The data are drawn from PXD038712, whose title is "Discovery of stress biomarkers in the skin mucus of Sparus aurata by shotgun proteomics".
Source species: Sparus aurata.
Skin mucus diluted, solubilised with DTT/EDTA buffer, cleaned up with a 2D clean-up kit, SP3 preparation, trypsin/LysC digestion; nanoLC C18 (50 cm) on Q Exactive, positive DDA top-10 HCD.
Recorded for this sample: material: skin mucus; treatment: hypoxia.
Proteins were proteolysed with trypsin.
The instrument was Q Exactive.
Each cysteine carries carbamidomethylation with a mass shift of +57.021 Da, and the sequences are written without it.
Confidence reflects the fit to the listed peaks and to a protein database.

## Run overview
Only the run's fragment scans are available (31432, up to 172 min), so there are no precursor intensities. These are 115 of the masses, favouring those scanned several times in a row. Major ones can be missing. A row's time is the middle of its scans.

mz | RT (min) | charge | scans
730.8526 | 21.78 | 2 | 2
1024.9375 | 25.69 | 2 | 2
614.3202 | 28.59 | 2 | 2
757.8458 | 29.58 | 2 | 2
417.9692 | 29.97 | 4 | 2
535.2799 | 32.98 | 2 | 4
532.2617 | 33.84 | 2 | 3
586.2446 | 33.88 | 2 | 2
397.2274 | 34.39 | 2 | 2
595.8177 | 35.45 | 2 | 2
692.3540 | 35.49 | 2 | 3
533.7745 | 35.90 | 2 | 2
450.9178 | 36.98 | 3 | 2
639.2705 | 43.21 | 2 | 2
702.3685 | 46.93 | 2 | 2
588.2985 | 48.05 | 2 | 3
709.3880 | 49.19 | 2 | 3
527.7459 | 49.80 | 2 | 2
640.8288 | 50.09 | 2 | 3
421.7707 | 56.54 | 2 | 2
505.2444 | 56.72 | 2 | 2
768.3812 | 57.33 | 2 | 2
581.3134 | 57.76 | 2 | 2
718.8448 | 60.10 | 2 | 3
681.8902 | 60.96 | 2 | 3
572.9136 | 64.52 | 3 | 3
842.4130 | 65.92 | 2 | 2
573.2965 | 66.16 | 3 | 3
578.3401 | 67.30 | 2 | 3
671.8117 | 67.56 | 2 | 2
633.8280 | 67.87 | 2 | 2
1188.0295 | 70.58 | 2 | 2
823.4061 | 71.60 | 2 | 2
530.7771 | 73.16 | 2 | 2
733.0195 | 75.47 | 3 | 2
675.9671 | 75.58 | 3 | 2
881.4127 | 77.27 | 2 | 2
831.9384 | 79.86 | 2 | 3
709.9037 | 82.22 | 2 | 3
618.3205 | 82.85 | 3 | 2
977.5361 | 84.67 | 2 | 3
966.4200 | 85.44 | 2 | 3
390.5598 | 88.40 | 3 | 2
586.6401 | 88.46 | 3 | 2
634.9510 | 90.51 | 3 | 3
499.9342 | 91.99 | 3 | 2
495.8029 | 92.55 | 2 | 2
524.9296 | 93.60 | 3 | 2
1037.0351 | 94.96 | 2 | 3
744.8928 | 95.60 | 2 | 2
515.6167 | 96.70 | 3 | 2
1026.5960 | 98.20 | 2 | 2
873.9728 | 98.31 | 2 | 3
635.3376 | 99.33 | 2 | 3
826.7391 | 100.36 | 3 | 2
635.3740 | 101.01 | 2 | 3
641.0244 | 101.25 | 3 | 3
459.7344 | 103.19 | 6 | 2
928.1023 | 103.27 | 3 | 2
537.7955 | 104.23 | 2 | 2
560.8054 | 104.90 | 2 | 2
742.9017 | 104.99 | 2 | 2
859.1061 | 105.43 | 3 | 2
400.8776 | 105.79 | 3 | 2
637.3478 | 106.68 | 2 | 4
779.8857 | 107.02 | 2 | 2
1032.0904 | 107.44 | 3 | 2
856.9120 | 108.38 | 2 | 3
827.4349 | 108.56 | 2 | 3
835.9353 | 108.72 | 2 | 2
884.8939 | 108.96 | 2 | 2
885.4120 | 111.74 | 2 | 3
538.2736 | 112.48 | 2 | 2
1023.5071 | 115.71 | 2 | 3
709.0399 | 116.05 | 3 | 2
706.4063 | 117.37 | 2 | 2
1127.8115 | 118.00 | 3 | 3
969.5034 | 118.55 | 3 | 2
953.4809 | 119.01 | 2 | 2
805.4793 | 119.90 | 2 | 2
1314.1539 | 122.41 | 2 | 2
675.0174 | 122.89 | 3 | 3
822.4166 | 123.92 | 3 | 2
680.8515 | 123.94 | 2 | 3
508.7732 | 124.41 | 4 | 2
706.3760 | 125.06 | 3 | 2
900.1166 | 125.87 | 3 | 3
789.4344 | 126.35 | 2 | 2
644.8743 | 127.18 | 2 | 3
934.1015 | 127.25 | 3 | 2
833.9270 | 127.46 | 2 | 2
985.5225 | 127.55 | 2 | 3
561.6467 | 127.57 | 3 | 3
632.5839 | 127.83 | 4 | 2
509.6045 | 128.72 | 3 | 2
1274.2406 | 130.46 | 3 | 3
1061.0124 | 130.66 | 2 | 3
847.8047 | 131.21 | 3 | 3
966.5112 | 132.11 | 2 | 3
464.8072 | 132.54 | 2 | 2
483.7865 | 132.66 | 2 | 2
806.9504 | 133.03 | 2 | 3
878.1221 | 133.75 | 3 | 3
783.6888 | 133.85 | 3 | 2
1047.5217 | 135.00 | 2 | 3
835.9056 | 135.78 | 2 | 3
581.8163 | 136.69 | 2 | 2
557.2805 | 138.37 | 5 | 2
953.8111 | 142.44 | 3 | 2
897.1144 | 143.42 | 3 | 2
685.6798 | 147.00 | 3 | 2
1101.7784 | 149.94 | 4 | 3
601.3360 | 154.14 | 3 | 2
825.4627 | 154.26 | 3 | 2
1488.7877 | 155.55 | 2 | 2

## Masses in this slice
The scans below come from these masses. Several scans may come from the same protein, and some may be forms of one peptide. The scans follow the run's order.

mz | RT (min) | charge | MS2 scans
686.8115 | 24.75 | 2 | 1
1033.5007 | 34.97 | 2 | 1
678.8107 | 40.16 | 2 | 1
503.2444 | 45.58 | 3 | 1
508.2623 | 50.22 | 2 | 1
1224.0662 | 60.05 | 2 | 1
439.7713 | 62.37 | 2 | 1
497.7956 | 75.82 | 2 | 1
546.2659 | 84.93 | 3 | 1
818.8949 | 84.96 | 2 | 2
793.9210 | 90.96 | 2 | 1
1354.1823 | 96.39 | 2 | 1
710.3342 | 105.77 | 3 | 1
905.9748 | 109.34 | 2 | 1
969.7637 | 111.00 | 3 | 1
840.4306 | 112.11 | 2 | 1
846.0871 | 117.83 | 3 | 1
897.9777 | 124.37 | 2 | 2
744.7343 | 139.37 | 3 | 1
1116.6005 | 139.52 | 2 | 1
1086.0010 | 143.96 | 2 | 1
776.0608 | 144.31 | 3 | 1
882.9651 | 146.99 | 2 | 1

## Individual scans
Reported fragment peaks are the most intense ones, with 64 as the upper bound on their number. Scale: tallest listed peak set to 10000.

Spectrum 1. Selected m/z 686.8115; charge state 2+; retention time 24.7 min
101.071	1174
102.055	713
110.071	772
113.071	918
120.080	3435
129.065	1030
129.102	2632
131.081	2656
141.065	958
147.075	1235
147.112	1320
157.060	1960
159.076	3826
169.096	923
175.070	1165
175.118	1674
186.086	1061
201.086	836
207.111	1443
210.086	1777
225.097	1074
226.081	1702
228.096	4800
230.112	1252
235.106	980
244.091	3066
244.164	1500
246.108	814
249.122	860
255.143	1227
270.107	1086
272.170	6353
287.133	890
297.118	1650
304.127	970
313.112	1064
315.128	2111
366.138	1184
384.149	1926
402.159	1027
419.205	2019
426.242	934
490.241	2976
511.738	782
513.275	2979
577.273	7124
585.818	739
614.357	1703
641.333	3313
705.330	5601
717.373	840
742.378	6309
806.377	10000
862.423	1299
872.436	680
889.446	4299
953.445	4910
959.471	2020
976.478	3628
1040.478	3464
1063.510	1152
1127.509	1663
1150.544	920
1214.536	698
Suggested sequence: ASSSSFTQSAM(ox)PR (very high)
Source protein: Filamin B (FLNB, A0A671XU40)
What each peak is: 806.377 [y7], 577.273 [y5], 272.170 [y2], 742.378 [y7-CH4SO], 705.330 [y6], 953.445 [y8], 228.096 [b3-H2O], 889.446 [y8-CH4SO], 159.076 [b2], 976.478 [y9-CH4SO], 1040.478 [y9], 120.080 [imm(F)], 641.333 [y6-CH4SO], 513.275 [y5-CH4SO], 490.241 [y4], 131.081 [a2], 315.128 [b4-H2O], 419.205 [y3], 157.060 [internal-SS-H2O], 175.118 [y1], 1127.509 [y10], 207.111 [internal-SF-CO], 230.112 [internal-TQ], 147.075 [internal-SS-CO], 255.143 [y2-NH3], 101.071 [imm(Q)], 175.070 [internal-SS], 1063.510 [y10-CH4SO], 402.159 [b5-H2O], 235.106 [internal-SF], 141.065 [b2-H2O], 426.242 [y4-CH4SO], 1150.544 [y11-CH4SO], 287.133 [internal-QSA], 249.122 [internal-FT], 246.108 [b3], 511.738 [y9-H2O++], 1214.536 [y11]

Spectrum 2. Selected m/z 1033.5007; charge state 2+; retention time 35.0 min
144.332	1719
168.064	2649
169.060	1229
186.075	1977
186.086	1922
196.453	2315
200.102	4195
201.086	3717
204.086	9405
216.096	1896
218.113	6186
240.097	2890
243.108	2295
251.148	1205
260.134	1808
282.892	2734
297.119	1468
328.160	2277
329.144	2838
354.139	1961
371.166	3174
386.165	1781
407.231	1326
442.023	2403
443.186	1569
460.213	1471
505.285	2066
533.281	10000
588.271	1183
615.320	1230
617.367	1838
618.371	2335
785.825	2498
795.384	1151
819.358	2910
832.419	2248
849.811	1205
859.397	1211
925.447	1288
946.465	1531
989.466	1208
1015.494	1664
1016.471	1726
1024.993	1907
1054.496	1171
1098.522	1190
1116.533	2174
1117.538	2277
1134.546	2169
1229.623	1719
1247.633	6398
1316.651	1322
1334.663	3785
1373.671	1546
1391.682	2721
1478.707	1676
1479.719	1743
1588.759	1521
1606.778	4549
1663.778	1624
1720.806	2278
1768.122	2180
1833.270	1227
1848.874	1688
Suggested sequence: unassigned

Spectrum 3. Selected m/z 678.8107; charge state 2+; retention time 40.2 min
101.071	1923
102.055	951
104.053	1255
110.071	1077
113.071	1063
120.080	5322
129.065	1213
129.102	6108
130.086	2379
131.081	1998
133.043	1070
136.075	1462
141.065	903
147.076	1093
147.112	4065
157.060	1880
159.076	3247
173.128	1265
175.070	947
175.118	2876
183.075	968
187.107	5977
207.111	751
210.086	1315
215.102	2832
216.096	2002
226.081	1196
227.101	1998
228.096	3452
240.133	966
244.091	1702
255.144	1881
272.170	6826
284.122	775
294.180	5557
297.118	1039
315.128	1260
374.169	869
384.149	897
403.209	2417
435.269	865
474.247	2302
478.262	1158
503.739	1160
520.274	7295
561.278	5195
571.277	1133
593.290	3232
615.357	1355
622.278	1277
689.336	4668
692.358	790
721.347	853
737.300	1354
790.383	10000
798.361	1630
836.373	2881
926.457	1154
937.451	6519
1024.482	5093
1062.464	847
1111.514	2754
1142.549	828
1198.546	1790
Relative to scan 1, the neutral mass is about 16.00 Da lighter. The peaks in common include scan 1's b2, y1 and y2. Shifted by that mass: scan 1's y3 to 403.209, y4 to 474.247, y5 to 561.278, y6 to 689.336, y7 to 790.383.
Suggested sequence: ASSSSFTQSAMPR (high)
Source protein: Filamin B (FLNB, A0A671XU40)
What each peak is: 790.383 [y7], 272.170 [y2], 937.451 [y8], 120.080 [imm(F)], 561.278 [y5], 1024.482 [y9], 689.336 [y6], 228.096 [b3-H2O], 159.076 [b2], 175.118 [y1], 1111.514 [y10], 403.209 [y3], 474.247 [y4], 216.096 [internal-QS], 131.081 [a2], 101.071 [imm(Q)], 255.144 [y2-NH3], 157.060 [internal-SS-H2O], 1198.546 [y11], 315.128 [b4-H2O], 104.053 [imm(M)], 503.739 [y9-H2O++], 147.076 [internal-SS-CO], 175.070 [internal-SS], 141.065 [b2-H2O]
Probable second peptide in the scan: DVSQKYDPEFK (2+), giving 147.112 [y1], 215.102 [b2], 294.180 [y2], 520.274 [y4], 721.347 [b6], 798.361 [y6], 836.373 [b7], 926.457 [y7], 1062.464 [b9]

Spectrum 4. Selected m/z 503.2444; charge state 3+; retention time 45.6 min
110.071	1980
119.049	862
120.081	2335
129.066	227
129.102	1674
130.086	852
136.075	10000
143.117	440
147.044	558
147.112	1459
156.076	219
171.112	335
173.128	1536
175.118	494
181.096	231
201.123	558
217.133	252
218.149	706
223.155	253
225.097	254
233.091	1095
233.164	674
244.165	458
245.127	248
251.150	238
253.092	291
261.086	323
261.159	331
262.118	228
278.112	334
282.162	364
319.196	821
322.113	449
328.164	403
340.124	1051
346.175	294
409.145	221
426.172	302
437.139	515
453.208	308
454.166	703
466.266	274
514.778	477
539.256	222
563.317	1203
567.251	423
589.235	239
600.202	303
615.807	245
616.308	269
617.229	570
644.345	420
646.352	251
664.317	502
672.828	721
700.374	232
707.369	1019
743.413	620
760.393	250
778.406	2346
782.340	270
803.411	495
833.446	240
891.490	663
Suggested sequence: YNSDHIAGSPFTAK (very high)
Source protein: Filamin B (FLNB, A0A671XU40)
What each peak is: 136.075 [imm(Y)], 778.406 [y8], 120.081 [imm(F)], 110.071 [imm(H)], 129.102 [y1-H2O], 147.112 [y1], 563.317 [y5], 340.124 [internal-SDH], 707.369 [y7], 130.086 [y1-NH3], 319.196 [y3], 672.828 [y13++], 218.149 [y2], 454.166 [internal-NSDH], 891.490 [y9], 617.229 [b5], 201.123 [y2-NH3], 664.317 [y13-NH3++], 514.778 [y10++], 322.113 [internal-SDH-H2O], 328.164 [internal-PFT-H2O], 282.162 [y5++], 278.112 [b2], 261.086 [b2-NH3], 453.208 [internal-SDHI], 600.202 [b5-NH3], 346.175 [internal-PFT], 253.092 [internal-DH], 466.266 [y4], 616.308 [y12++ isotope], 225.097 [internal-DH-CO], 223.155 [internal-HI-CO], 217.133 [internal-PF-CO], 760.393 [y8-H2O], 245.127 [internal-PF], 615.807 [y12++], 589.235 [a5], 251.150 [internal-HI], 129.066 [internal-AG]

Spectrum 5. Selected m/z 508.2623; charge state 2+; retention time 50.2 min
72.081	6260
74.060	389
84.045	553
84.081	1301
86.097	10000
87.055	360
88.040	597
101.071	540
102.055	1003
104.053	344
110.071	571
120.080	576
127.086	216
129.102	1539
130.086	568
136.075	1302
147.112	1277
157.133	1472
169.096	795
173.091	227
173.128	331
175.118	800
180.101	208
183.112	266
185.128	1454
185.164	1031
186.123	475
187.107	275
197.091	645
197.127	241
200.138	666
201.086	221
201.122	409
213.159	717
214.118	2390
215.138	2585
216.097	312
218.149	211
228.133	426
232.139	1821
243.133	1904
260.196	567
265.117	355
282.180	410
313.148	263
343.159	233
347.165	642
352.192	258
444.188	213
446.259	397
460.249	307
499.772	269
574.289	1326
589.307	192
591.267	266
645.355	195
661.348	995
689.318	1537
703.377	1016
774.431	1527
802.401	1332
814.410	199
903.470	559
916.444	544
Suggested sequence: VNLDNLDGR (very high)
Source protein: Filamin B (FLNB, A0A671XU40)
What each peak is: 86.097 [imm(L/I)], 72.081 [imm(V)], 214.118 [b2], 232.139 [y2], 689.318 [y6], 802.401 [y7], 574.289 [y5], 175.118 [y1], 200.138 [internal-NL-CO], 197.091 [b2-NH3], 347.165 [y3], 88.040 [imm(D)], 916.444 [y8], 186.123 [a2], 228.133 [internal-NL], 87.055 [imm(N)], 460.249 [y4], 343.159 [internal-NLD]
Probable second peptide in the scan: LELSQGELK (2+), giving 147.112 [y1], 243.133 [b2], 260.196 [y2], 446.259 [y4], 661.348 [y6], 774.431 [y7], 903.470 [y8]

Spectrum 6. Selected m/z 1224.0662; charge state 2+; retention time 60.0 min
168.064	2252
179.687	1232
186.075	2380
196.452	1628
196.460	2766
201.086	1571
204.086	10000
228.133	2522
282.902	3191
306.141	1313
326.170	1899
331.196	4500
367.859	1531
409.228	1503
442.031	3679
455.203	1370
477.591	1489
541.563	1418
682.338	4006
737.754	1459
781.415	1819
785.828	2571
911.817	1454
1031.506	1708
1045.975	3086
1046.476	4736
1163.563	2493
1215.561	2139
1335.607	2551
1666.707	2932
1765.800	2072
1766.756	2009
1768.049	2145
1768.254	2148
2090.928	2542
Suggested sequence: GVAEPVEVTDN(deam)GDGTHSVSYTPSK (high)
Source protein: Filamin B (FLNB, A0A671XU40)
What each peak is: 1046.476 [y20++ isotope], 331.196 [y3], 682.338 [b7], 1045.975 [y20++], 1666.707 [b17], 1335.607 [y13], 2090.928 [y20], 228.133 [b3], 1163.563 [y11], 1215.561 [precursor-NH3++], 1765.800 [b18], 326.170 [internal-EPV], 781.415 [b8]

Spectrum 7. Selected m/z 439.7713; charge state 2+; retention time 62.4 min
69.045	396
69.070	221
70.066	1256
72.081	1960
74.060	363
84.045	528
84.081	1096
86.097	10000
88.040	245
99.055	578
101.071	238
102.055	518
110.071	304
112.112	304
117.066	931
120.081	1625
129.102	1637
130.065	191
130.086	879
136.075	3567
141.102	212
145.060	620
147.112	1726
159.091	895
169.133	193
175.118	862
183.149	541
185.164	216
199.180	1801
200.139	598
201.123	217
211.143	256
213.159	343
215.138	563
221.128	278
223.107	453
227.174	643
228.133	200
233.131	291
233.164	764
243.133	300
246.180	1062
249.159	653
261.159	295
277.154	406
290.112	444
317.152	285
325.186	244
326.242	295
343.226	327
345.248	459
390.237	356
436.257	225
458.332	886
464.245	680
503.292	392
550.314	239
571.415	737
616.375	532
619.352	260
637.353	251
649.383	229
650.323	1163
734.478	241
Suggested sequence: GSYILVVK (very high)
Source protein: Filamin B (FLNB, A0A671XU40)
What each peak is: 86.097 [imm(L/I)], 136.075 [imm(Y)], 72.081 [imm(V)], 199.180 [internal-IL-CO], 147.112 [y1], 129.102 [y1-H2O], 84.081 [imm(K-NH3)], 246.180 [y2], 117.066 [a2], 458.332 [y4], 130.086 [y1-NH3], 571.415 [y5], 249.159 [internal-YI-CO], 227.174 [internal-IL], 145.060 [b2], 345.248 [y3], 290.112 [b3-H2O], 277.154 [internal-YI], 390.237 [internal-YIL], 213.159 [internal-LV], 326.242 [internal-ILV], 734.478 [y6], 185.164 [internal-LV-CO]

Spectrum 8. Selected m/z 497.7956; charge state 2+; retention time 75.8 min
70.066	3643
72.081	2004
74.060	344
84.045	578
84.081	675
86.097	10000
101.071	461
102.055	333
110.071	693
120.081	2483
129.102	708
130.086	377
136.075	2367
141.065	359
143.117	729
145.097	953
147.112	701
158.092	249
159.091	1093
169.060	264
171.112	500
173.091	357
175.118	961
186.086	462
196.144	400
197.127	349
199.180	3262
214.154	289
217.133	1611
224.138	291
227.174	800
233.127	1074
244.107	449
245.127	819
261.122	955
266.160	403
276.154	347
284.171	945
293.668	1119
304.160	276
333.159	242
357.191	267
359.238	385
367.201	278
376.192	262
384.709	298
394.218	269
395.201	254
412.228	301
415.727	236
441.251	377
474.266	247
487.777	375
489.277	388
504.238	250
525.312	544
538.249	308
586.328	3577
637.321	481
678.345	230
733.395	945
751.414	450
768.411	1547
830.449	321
Suggested sequence: LLGWIQHK (very high)
Source protein: Filamin B (FLNB, A0A671XU40)
What each peak is: 86.097 [imm(L/I)], 199.180 [a2], 768.411 [y6], 159.091 [imm(W)], 284.171 [y2], 227.174 [b2], 129.102 [y1-H2O], 147.112 [y1], 110.071 [imm(H)], 84.081 [imm(K-NH3)], 84.045 [imm(Q-NH3)], 525.312 [y4], 101.071 [imm(Q)], 266.160 [y2-H2O], 489.277 [precursor-NH3++], 130.086 [y1-NH3], 441.251 [y7++], 412.228 [y3], 384.709 [y6++], 394.218 [y3-H2O], 357.191 [internal-LGW], 376.192 [y6-NH3++], 395.201 [y3-NH3]

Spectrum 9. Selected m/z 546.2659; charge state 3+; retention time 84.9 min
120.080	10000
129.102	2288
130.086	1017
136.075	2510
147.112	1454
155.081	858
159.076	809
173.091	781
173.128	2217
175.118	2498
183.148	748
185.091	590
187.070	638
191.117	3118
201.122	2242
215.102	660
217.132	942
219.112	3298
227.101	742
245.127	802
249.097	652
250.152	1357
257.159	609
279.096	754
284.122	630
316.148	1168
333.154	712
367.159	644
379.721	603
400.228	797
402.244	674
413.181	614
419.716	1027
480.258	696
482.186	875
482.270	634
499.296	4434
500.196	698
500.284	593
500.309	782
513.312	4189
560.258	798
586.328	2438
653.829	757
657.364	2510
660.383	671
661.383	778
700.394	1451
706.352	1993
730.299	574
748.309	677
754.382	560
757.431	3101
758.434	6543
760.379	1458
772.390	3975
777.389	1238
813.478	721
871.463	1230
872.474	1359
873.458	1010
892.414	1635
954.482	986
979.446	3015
Suggested sequence: EATTDFTVDASPLNR (very high)
Source protein: Filamin B (FLNB, A0A671XU40)
What each peak is: 120.080 [imm(F)], 499.296 [y4], 772.390 [y7], 657.364 [y6], 175.118 [y1], 586.328 [y5], 872.474 [y8 isotope], 250.152 [y4++], 871.463 [y8], 316.148 [internal-TVD], 173.091 [a2], 500.196 [b5-H2O], 748.309 [b7-H2O], 402.244 [y3], 482.270 [y4-NH3], 284.122 [b3-H2O]

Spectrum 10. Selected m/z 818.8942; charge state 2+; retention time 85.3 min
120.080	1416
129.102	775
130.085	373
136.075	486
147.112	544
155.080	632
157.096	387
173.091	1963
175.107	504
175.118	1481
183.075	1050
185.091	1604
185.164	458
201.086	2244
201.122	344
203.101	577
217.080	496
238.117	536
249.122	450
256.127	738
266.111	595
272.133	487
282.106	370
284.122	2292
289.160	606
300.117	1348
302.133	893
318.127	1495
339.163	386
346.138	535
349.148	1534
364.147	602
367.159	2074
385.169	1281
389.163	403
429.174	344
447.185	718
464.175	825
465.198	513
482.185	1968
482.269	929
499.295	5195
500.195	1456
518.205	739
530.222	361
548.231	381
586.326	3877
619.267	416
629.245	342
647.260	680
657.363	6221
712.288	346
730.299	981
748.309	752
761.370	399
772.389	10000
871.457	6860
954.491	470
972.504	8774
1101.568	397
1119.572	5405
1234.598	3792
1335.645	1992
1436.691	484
The same neutral mass as scan 9, in a different charge state and at about the same time. Shared peaks include that scan's y1, y4, y5, y6, y7 and y8.
Suggested sequence: EATTDFTVDASPLNR (very high)
Source protein: Filamin B (FLNB, A0A671XU40)
What each peak is: 772.389 [y7], 972.504 [y9], 871.457 [y8], 657.363 [y6], 1119.572 [y10], 499.295 [y4], 586.326 [y5], 1234.598 [y11], 284.122 [b3-H2O], 201.086 [b2], 1335.645 [y12], 173.091 [a2], 185.091 [internal-SP], 318.127 [internal-TTD], 175.118 [y1], 500.195 [b5-H2O], 120.080 [imm(F)], 300.117 [internal-TTD-H2O], 385.169 [b4-H2O], 183.075 [b2-H2O], 482.269 [y4-NH3], 302.133 [b3], 748.309 [b7-H2O], 518.205 [b5], 256.127 [internal-ASP], 647.260 [b6-H2O], 289.160 [y2], 364.147 [internal-TDF], 203.101 [internal-TT], 238.117 [internal-ASP-H2O], 346.138 [internal-TDF-H2O], 465.198 [internal-TTDF], 175.107 [internal-TT-CO], 217.080 [internal-TD], 272.133 [y2-NH3], 1436.691 [y13], 954.491 [y9-H2O], 249.122 [internal-FT], 389.163 [internal-ATTD], 1101.568 [y10-H2O], 157.096 [internal-SP-CO], 201.122 [internal-TV]

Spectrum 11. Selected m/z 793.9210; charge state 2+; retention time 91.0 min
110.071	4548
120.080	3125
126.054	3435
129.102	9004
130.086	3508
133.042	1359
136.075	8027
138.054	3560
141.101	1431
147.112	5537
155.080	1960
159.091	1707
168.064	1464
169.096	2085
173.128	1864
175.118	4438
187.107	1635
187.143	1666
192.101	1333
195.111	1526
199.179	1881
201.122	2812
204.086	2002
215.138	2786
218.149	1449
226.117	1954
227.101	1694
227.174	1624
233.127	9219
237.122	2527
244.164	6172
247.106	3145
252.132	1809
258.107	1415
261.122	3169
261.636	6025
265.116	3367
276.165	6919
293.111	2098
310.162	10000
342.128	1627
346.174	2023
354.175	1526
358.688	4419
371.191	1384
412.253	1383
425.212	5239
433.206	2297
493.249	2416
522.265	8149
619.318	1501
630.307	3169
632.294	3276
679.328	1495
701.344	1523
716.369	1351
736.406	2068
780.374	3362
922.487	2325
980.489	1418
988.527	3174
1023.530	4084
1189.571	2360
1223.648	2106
Suggested sequence: YTVSITWGGQHIPK (very high)
Source protein: Filamin B (FLNB, A0A671XU40)
What each peak is: 129.102 [y1-H2O], 136.075 [imm(Y)], 244.164 [y2], 147.112 [y1], 110.071 [imm(H)], 1023.530 [y9], 130.086 [y1-NH3], 265.116 [b2], 247.106 [b2-H2O], 237.122 [a2], 922.487 [y8], 433.206 [b4-H2O], 1223.648 [y11], 736.406 [y7], 346.174 [b3-H2O], 159.091 [imm(W)]

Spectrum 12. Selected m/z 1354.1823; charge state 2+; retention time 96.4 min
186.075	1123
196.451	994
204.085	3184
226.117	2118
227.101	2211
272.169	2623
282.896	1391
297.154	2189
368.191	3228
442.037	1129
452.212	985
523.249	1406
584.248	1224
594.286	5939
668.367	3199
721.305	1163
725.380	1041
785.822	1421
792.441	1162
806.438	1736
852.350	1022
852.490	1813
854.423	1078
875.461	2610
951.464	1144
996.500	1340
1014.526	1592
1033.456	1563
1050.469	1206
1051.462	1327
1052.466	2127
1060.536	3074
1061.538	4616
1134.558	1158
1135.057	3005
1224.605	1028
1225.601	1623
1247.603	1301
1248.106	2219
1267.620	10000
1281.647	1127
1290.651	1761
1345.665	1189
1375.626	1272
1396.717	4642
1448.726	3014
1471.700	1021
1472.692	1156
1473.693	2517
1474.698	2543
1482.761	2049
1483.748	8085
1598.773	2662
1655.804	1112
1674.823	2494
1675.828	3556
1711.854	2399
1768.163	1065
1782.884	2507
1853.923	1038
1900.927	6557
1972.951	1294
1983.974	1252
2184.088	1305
Suggested sequence: AGPGELSLEAALDSPPTSPTGSRPGSGAK (high)
Source protein: a variant or close relative of Filamin B (FLNB, A0A671XU40)
What each peak is: 1483.748 [y16], 594.286 [b7-H2O], 1396.717 [y15], 1675.828 [b18-H2O], 1598.773 [y17], 1782.884 [y19], 1711.854 [y18], 226.117 [b3], 1014.526 [y11], 996.500 [b11], 1345.665 [precursor-NH3++], 1281.647 [y14-H2O], 854.423 [b9], 725.380 [b8], 1853.923 [y20], 1224.605 [b13]

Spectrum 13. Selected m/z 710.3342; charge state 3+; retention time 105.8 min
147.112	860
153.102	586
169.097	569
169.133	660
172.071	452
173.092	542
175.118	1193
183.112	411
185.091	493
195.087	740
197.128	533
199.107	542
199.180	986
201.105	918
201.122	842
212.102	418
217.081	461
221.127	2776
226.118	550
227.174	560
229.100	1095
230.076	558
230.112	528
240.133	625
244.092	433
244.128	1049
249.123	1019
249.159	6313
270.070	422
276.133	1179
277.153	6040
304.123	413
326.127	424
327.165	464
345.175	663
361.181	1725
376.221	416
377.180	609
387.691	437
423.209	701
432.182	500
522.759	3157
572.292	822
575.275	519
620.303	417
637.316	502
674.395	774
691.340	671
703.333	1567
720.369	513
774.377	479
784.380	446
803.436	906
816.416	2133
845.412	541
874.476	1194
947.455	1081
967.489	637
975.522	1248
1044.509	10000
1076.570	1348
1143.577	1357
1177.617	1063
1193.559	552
Suggested sequence: TFQTAAATAATSAAQGTFQGNN (high)
Source protein: Secretory carrier-associated membrane protein (SCAMP2, A0A671X9Q5)
What each peak is: 221.127 [a2], 249.123 [b2], 691.340 [b7], 377.180 [b3], 230.076 [y2-NH3], 1193.559 [b13], 845.412 [b9-H2O], 432.182 [y4], 774.377 [b8-H2O], 620.303 [b6], 304.123 [y3]
Probable second peptide in the scan: YIVPMIQVDGER (2+), giving 175.118 [y1], 277.153 [b2], 361.181 [y3], 376.221 [b3], 575.275 [y5], 703.333 [y6], 816.416 [y7], 947.455 [y8], 1044.509 [y9], 1143.577 [y10]

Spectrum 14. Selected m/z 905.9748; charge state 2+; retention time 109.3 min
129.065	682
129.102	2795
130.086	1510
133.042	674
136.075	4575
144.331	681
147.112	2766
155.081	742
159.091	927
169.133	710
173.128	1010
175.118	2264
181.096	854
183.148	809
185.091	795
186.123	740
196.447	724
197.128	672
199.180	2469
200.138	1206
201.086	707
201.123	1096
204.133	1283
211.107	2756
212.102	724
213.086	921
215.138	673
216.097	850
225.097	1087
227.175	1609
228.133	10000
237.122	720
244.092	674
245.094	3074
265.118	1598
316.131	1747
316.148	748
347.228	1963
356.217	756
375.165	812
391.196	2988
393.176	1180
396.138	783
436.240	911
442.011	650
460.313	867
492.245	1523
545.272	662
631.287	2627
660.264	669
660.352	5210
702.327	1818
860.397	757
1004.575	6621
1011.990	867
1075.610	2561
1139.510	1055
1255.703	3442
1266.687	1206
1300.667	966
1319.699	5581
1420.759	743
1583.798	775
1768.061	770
Suggested sequence: VQYTPM(ox)APGNYLISIK (very high)
Source protein: Filamin B (FLNB, A0A671XU40)
What each peak is: 228.133 [b2], 1004.575 [y9], 1319.699 [y12], 660.352 [y12++], 136.075 [imm(Y)], 1255.703 [y12-CH4SO], 245.094 [internal-PM(ox)], 391.196 [b3], 129.102 [y1-H2O], 147.112 [y1], 211.107 [b2-NH3], 1075.610 [y10], 199.180 [internal-LI-CO], 347.228 [y3], 316.131 [internal-PM(ox)A], 227.175 [internal-LI], 265.118 [internal-YT], 492.245 [b4], 130.086 [y1-NH3], 200.138 [a2], 393.176 [internal-QYT], 201.123 [internal-IS], 173.128 [internal-IS-CO], 460.313 [y4], 375.165 [internal-QYT-H2O], 1583.798 [y14], 155.081 [internal-PG], 237.122 [internal-YT-CO], 545.272 [internal-PGNYL]

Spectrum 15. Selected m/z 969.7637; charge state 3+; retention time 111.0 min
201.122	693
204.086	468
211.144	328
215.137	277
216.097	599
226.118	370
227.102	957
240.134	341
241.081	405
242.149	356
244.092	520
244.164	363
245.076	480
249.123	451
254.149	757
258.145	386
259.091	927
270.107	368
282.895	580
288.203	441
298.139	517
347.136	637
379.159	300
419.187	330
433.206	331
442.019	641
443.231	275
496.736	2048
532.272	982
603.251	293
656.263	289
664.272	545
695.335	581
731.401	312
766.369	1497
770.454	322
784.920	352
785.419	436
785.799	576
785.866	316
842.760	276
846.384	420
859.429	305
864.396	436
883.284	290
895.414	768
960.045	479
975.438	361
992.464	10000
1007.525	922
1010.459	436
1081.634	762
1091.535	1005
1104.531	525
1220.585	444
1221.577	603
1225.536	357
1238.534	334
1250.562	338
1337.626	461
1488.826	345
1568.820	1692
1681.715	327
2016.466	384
Suggested sequence: unknown

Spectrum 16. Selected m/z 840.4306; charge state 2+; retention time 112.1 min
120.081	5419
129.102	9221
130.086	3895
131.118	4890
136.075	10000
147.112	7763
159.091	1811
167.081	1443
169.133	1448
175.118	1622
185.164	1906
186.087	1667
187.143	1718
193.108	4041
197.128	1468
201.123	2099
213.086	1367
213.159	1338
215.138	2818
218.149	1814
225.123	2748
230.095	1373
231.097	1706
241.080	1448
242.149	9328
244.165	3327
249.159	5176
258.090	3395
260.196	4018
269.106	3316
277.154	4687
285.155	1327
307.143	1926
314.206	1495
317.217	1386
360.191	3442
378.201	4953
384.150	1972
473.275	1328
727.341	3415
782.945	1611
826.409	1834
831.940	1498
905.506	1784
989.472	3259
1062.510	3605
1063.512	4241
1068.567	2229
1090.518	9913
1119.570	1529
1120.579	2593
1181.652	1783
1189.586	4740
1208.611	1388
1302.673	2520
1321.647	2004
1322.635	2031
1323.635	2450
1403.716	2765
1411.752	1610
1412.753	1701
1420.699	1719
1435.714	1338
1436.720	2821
Suggested sequence: HMGNLQYNVSYLLK (low)
Source protein: Filamin B (FLNB, A0A671XU40), if the peptide is right
What each peak is: 136.075 [imm(Y)], 129.102 [y1-H2O], 147.112 [y1], 260.196 [y2], 130.086 [y1-NH3], 269.106 [b2], 1412.753 [y12 isotope], 1411.752 [y12]

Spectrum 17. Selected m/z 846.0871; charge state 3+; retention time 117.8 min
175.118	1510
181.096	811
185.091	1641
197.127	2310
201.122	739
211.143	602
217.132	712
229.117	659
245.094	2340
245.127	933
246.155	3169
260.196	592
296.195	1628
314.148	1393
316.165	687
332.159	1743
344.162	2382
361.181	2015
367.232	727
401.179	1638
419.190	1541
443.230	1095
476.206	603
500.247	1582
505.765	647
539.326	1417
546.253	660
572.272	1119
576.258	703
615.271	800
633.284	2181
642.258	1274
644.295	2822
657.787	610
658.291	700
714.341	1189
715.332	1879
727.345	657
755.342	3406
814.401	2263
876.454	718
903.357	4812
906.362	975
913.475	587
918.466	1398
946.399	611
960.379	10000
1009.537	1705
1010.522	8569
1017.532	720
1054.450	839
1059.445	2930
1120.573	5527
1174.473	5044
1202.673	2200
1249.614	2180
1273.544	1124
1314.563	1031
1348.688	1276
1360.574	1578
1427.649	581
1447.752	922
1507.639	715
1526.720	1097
Suggested sequence: FNDQHIPDSPYLVPVVAPAN(deam)DAR (very high)
Source protein: Filamin B (FLNB, A0A671XU40)
What each peak is: 1010.522 [y10], 755.342 [b6], 246.155 [y2], 644.295 [y6], 245.094 [b2-NH3], 814.401 [y8], 361.181 [y3], 715.332 [y7], 296.195 [internal-VPV], 175.118 [y1], 642.258 [b5], 1526.720 [b13], 1314.563 [b11], 1054.450 [b9], 181.096 [y3++], 367.232 [internal-PVVA], 576.258 [b10++], 658.291 [b11++ isotope], 727.345 [a6], 505.765 [y10++], 657.787 [b11++], 476.206 [y4], 913.475 [y9], 1427.649 [b12]

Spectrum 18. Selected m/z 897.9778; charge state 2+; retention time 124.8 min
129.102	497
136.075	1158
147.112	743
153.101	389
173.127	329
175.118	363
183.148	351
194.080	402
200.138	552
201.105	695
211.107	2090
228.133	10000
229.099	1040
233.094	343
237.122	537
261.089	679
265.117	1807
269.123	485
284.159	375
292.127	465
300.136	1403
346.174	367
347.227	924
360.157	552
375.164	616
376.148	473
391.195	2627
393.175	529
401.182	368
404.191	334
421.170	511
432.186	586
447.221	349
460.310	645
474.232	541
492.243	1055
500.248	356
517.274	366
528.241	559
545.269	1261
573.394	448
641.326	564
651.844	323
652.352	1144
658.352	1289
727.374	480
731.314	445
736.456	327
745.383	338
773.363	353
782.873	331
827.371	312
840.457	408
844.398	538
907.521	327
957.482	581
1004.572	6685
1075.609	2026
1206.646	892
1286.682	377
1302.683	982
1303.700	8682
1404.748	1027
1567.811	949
Against scan 14, this peptide measures about 15.99 Da lighter. The peaks in common include scan 14's b2, b3, b4, y1, y3, y4, y9 and y10. Moved by the same mass, divided by the ion's charge: that scan's y12 to 1303.700, y12++ to 652.352, y14 to 1567.811.
Suggested sequence: VQYTPMAPGNYLISIK (very high)
Source protein: Filamin B (FLNB, A0A671XU40)
What each peak is: 228.133 [b2], 1303.700 [y12], 1004.572 [y9], 391.195 [b3], 211.107 [b2-NH3], 1075.609 [y10], 265.117 [internal-YT], 300.136 [internal-PMA], 658.352 [internal-PGNYLI], 545.269 [internal-PGNYL], 136.075 [imm(Y)], 652.352 [y12++], 492.243 [b4], 229.099 [internal-PM], 1404.748 [y13], 1567.811 [y14], 347.227 [y3], 1206.646 [y11], 147.112 [y1], 201.105 [internal-PM-CO], 460.310 [y4], 375.164 [internal-QYT-H2O], 432.186 [internal-PGNY], 200.138 [a2], 474.232 [b4-H2O], 237.122 [internal-YT-CO], 393.175 [internal-QYT], 129.102 [y1-H2O], 269.123 [internal-PGN], 292.127 [internal-QY], 573.394 [y5], 1286.682 [y12-NH3], 401.182 [internal-TPMA], 773.363 [b7-H2O], 907.521 [y8], 736.456 [y6]

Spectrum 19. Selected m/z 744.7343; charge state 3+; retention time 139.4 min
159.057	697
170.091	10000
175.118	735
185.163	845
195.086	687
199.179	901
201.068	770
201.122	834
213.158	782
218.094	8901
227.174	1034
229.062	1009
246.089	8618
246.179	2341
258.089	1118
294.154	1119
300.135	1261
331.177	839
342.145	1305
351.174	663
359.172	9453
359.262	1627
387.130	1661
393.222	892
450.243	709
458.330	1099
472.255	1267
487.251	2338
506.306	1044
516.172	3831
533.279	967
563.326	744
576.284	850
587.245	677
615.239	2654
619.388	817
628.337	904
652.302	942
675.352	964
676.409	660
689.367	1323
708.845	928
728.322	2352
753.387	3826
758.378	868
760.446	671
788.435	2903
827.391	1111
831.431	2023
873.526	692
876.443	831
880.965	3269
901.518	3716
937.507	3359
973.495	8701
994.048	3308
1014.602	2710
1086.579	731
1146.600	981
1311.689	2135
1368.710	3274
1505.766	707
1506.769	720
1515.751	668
Suggested sequence: NMLLVGVHGPQIPCEEVLVK (very high)
Source protein: Filamin B (FLNB, A0A671XU40)
What each peak is: 359.172 [b3], 218.094 [a2], 973.495 [y8], 246.089 [b2], 516.172 [internal-PCEE], 753.387 [y13++], 937.507 [y17++], 994.048 [y18++], 1368.710 [y12], 880.965 [y16++], 615.239 [internal-PCEEV], 728.322 [internal-PCEEVL], 246.179 [y2], 487.251 [y8++], 1311.689 [y11], 831.431 [y15++], 387.130 [internal-PCE], 359.262 [y3], 342.145 [b3-NH3], 472.255 [b4], 294.154 [internal-GVH], 258.089 [internal-PC], 458.330 [y4], 227.174 [internal-LL], 229.062 [b2-NH3], 1146.600 [b11], 628.337 [b6], 199.179 [internal-LL-CO], 393.222 [internal-VGVH], 185.163 [internal-LV-CO], 331.177 [a3], 876.443 [y7], 213.158 [internal-LV], 1086.579 [y9], 1506.769 [y13 isotope], 1505.766 [y13], 195.086 [internal-HG], 351.174 [internal-GVHG]

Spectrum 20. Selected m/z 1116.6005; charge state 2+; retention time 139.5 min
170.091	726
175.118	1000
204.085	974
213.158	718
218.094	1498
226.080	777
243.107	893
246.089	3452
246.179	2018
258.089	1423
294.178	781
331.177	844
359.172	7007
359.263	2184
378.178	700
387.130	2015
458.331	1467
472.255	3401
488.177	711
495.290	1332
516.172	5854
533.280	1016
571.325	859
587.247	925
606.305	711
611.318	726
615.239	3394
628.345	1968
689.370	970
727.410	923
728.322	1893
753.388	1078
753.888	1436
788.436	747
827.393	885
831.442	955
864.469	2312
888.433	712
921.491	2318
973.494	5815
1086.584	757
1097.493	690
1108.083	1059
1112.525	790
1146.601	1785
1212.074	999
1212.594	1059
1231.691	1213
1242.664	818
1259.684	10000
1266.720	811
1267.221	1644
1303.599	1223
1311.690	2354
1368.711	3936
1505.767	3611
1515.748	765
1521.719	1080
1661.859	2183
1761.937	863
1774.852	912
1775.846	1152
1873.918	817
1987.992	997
Same neutral mass as scan 19, at another charge and at about the same time. Recurring here: that scan's y3, y4, y8, y9, y11, y12, y13 and y13++.
Suggested sequence: NMLLVGVHGPQIPCEEVLVK (very high)
Source protein: Filamin B (FLNB, A0A671XU40)
What each peak is: 1259.684 [b12], 359.172 [b3], 516.172 [internal-PCEE], 973.494 [y8], 1368.711 [y12], 1505.767 [y13], 246.089 [b2], 472.255 [b4], 615.239 [internal-PCEEV], 1311.690 [y11], 921.491 [b9], 864.469 [b8], 359.263 [y3], 1661.859 [y15], 246.179 [y2], 387.130 [internal-PCE], 628.345 [b6], 728.322 [internal-PCEEVL], 1146.601 [b11], 218.094 [a2], 458.331 [y4], 753.888 [y13++ isotope], 258.089 [internal-PC], 1231.691 [a12], 1775.846 [b16 isotope], 753.388 [y13++], 1108.083 [precursor-NH3++], 727.410 [b7], 1774.852 [b16], 571.325 [b5], 331.177 [a3], 1242.664 [b12-NH3], 1873.918 [b17], 1086.584 [y9], 611.318 [b6-NH3], 213.158 [internal-LV]

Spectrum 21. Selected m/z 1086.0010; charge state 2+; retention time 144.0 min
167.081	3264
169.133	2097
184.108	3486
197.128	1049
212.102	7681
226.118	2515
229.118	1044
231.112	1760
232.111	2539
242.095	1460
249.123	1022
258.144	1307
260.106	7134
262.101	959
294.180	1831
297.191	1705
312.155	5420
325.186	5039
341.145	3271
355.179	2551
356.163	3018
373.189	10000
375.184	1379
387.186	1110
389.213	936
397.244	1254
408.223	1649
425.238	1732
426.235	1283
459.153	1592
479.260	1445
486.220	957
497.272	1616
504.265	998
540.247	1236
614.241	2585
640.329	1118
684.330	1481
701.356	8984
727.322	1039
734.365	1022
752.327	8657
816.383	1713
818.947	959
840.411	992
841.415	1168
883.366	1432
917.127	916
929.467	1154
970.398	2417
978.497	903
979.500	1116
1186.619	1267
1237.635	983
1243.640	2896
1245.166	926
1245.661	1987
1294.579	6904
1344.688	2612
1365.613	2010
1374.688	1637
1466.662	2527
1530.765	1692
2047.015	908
Suggested sequence: no peptide assigned

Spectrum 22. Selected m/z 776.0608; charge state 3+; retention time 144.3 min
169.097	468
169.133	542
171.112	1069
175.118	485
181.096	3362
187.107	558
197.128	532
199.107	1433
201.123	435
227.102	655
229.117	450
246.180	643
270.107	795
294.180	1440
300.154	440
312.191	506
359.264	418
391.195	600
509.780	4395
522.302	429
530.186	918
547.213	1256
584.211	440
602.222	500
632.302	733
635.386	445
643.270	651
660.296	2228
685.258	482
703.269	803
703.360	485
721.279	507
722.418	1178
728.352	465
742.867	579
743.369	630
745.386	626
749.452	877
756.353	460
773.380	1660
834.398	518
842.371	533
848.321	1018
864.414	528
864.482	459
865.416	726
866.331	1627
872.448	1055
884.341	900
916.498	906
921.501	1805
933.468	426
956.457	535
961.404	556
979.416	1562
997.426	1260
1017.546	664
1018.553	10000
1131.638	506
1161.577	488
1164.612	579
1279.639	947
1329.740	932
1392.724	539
Suggested sequence: DGTCSVTYLPTLPGDYNILVK (very high)
Source protein: Filamin B (FLNB, A0A671XU40)
What each peak is: 1018.553 [y9], 509.780 [y9++], 181.096 [internal-PT-H2O], 660.296 [internal-PGDYNI], 921.501 [y8], 866.331 [b8-H2O], 979.416 [b9-H2O], 294.180 [internal-LPT-H2O], 199.107 [internal-PT], 997.426 [b9], 547.213 [internal-PGDYN], 171.112 [internal-PT-CO], 1329.740 [y12], 884.341 [b8], 749.452 [y6], 703.269 [b7-H2O], 270.107 [internal-PGD], 246.180 [y2], 391.195 [internal-YNI], 187.107 [internal-SV], 721.279 [b7], 312.191 [internal-LPT], 1131.638 [y10], 602.222 [b6-H2O], 169.097 [internal-SV-H2O], 864.482 [y7], 201.123 [internal-VT], 359.264 [y3]

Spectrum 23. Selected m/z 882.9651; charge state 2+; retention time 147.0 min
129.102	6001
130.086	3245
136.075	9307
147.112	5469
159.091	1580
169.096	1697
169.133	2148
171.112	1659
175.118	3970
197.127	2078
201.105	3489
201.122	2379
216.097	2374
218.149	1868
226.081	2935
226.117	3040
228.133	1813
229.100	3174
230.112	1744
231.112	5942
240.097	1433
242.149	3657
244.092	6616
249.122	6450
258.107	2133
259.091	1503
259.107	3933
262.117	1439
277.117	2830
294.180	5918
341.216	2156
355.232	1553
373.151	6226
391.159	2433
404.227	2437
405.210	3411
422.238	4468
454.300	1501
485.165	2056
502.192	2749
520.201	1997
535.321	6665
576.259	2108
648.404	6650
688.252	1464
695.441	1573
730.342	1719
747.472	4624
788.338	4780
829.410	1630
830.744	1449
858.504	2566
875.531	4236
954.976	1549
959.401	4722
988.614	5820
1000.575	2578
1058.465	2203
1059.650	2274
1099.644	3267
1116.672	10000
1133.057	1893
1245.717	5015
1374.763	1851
Suggested sequence: EFNEEGALQVLLQFK (very high)
Source protein: Synaptotagmin binding, cytoplasmic RNA interacting protein, like (SYNCRIP, A0A671YXQ6)
What each peak is: 1116.672 [y10], 535.321 [y4], 648.404 [y5], 244.092 [internal-NE], 249.122 [a2], 373.151 [b3-H2O], 129.102 [y1-H2O], 294.180 [y2], 988.614 [y8], 147.112 [y1], 1245.717 [y11], 747.472 [y6], 422.238 [y3], 875.531 [y7], 259.107 [b2-H2O], 242.149 [internal-LQ], 405.210 [y3-NH3], 1099.644 [y10-NH3], 130.086 [y1-NH3], 226.081 [internal-NE-H2O], 277.117 [b2], 502.192 [b4-H2O], 858.504 [y7-NH3], 404.227 [y3-H2O], 391.159 [b3], 216.097 [internal-NE-CO], 1059.650 [y9], 341.216 [internal-LQV], 258.107 [internal-EGA], 520.201 [b4], 1374.763 [y12], 228.133 [internal-QV], 355.232 [internal-LLQ], 259.091 [internal-EE], 454.300 [internal-LQVL], 688.252 [b6-H2O], 262.117 [internal-FN], 240.097 [internal-EGA-H2O]

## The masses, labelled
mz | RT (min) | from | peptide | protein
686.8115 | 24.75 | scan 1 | ASSSSFTQSAM(ox)PR | FLNB
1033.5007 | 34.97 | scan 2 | unknown | -
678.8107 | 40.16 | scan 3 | ASSSSFTQSAMPR | FLNB
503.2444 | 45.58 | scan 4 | YNSDHIAGSPFTAK | FLNB
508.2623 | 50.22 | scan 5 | VNLDNLDGR | FLNB
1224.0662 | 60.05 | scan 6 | GVAEPVEVTDN(deam)GDGTHSVSYTPSK | FLNB
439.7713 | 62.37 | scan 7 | GSYILVVK | FLNB
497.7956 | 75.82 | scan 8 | LLGWIQHK | FLNB
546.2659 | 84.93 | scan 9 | EATTDFTVDASPLNR | FLNB
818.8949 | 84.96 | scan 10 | EATTDFTVDASPLNR | FLNB
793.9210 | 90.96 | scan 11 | YTVSITWGGQHIPK | FLNB
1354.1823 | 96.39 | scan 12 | AGPGELSLEAALDSPPTSPTGSRPGSGAK | a variant or close relative of FLNB
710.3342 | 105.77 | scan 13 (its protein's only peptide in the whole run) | TFQTAAATAATSAAQGTFQGNN | SCAMP2 (rests on one peptide)
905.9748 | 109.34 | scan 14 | VQYTPM(ox)APGNYLISIK | FLNB
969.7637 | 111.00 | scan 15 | unknown | -
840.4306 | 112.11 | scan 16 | HMGNLQYNVSYLLK (uncertain) | FLNB, if the peptide is right
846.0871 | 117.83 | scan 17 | FNDQHIPDSPYLVPVVAPAN(deam)DAR | FLNB
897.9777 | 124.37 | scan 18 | VQYTPMAPGNYLISIK | FLNB
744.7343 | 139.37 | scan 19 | NMLLVGVHGPQIPCEEVLVK | FLNB
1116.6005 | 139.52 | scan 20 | NMLLVGVHGPQIPCEEVLVK | FLNB
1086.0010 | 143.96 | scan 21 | unknown | -
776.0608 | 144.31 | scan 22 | DGTCSVTYLPTLPGDYNILVK | FLNB
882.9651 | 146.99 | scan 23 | EFNEEGALQVLLQFK | SYNCRIP

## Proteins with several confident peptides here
- Scans 1, 3, 4, 5, 6, 7, 8, 9, 10, 11, 12, 14, 17, 18, 19, 20 and 22: 13 peptides of Filamin B (FLNB, A0A671XU40) or of its close relatives. Scan 16 may belong here too.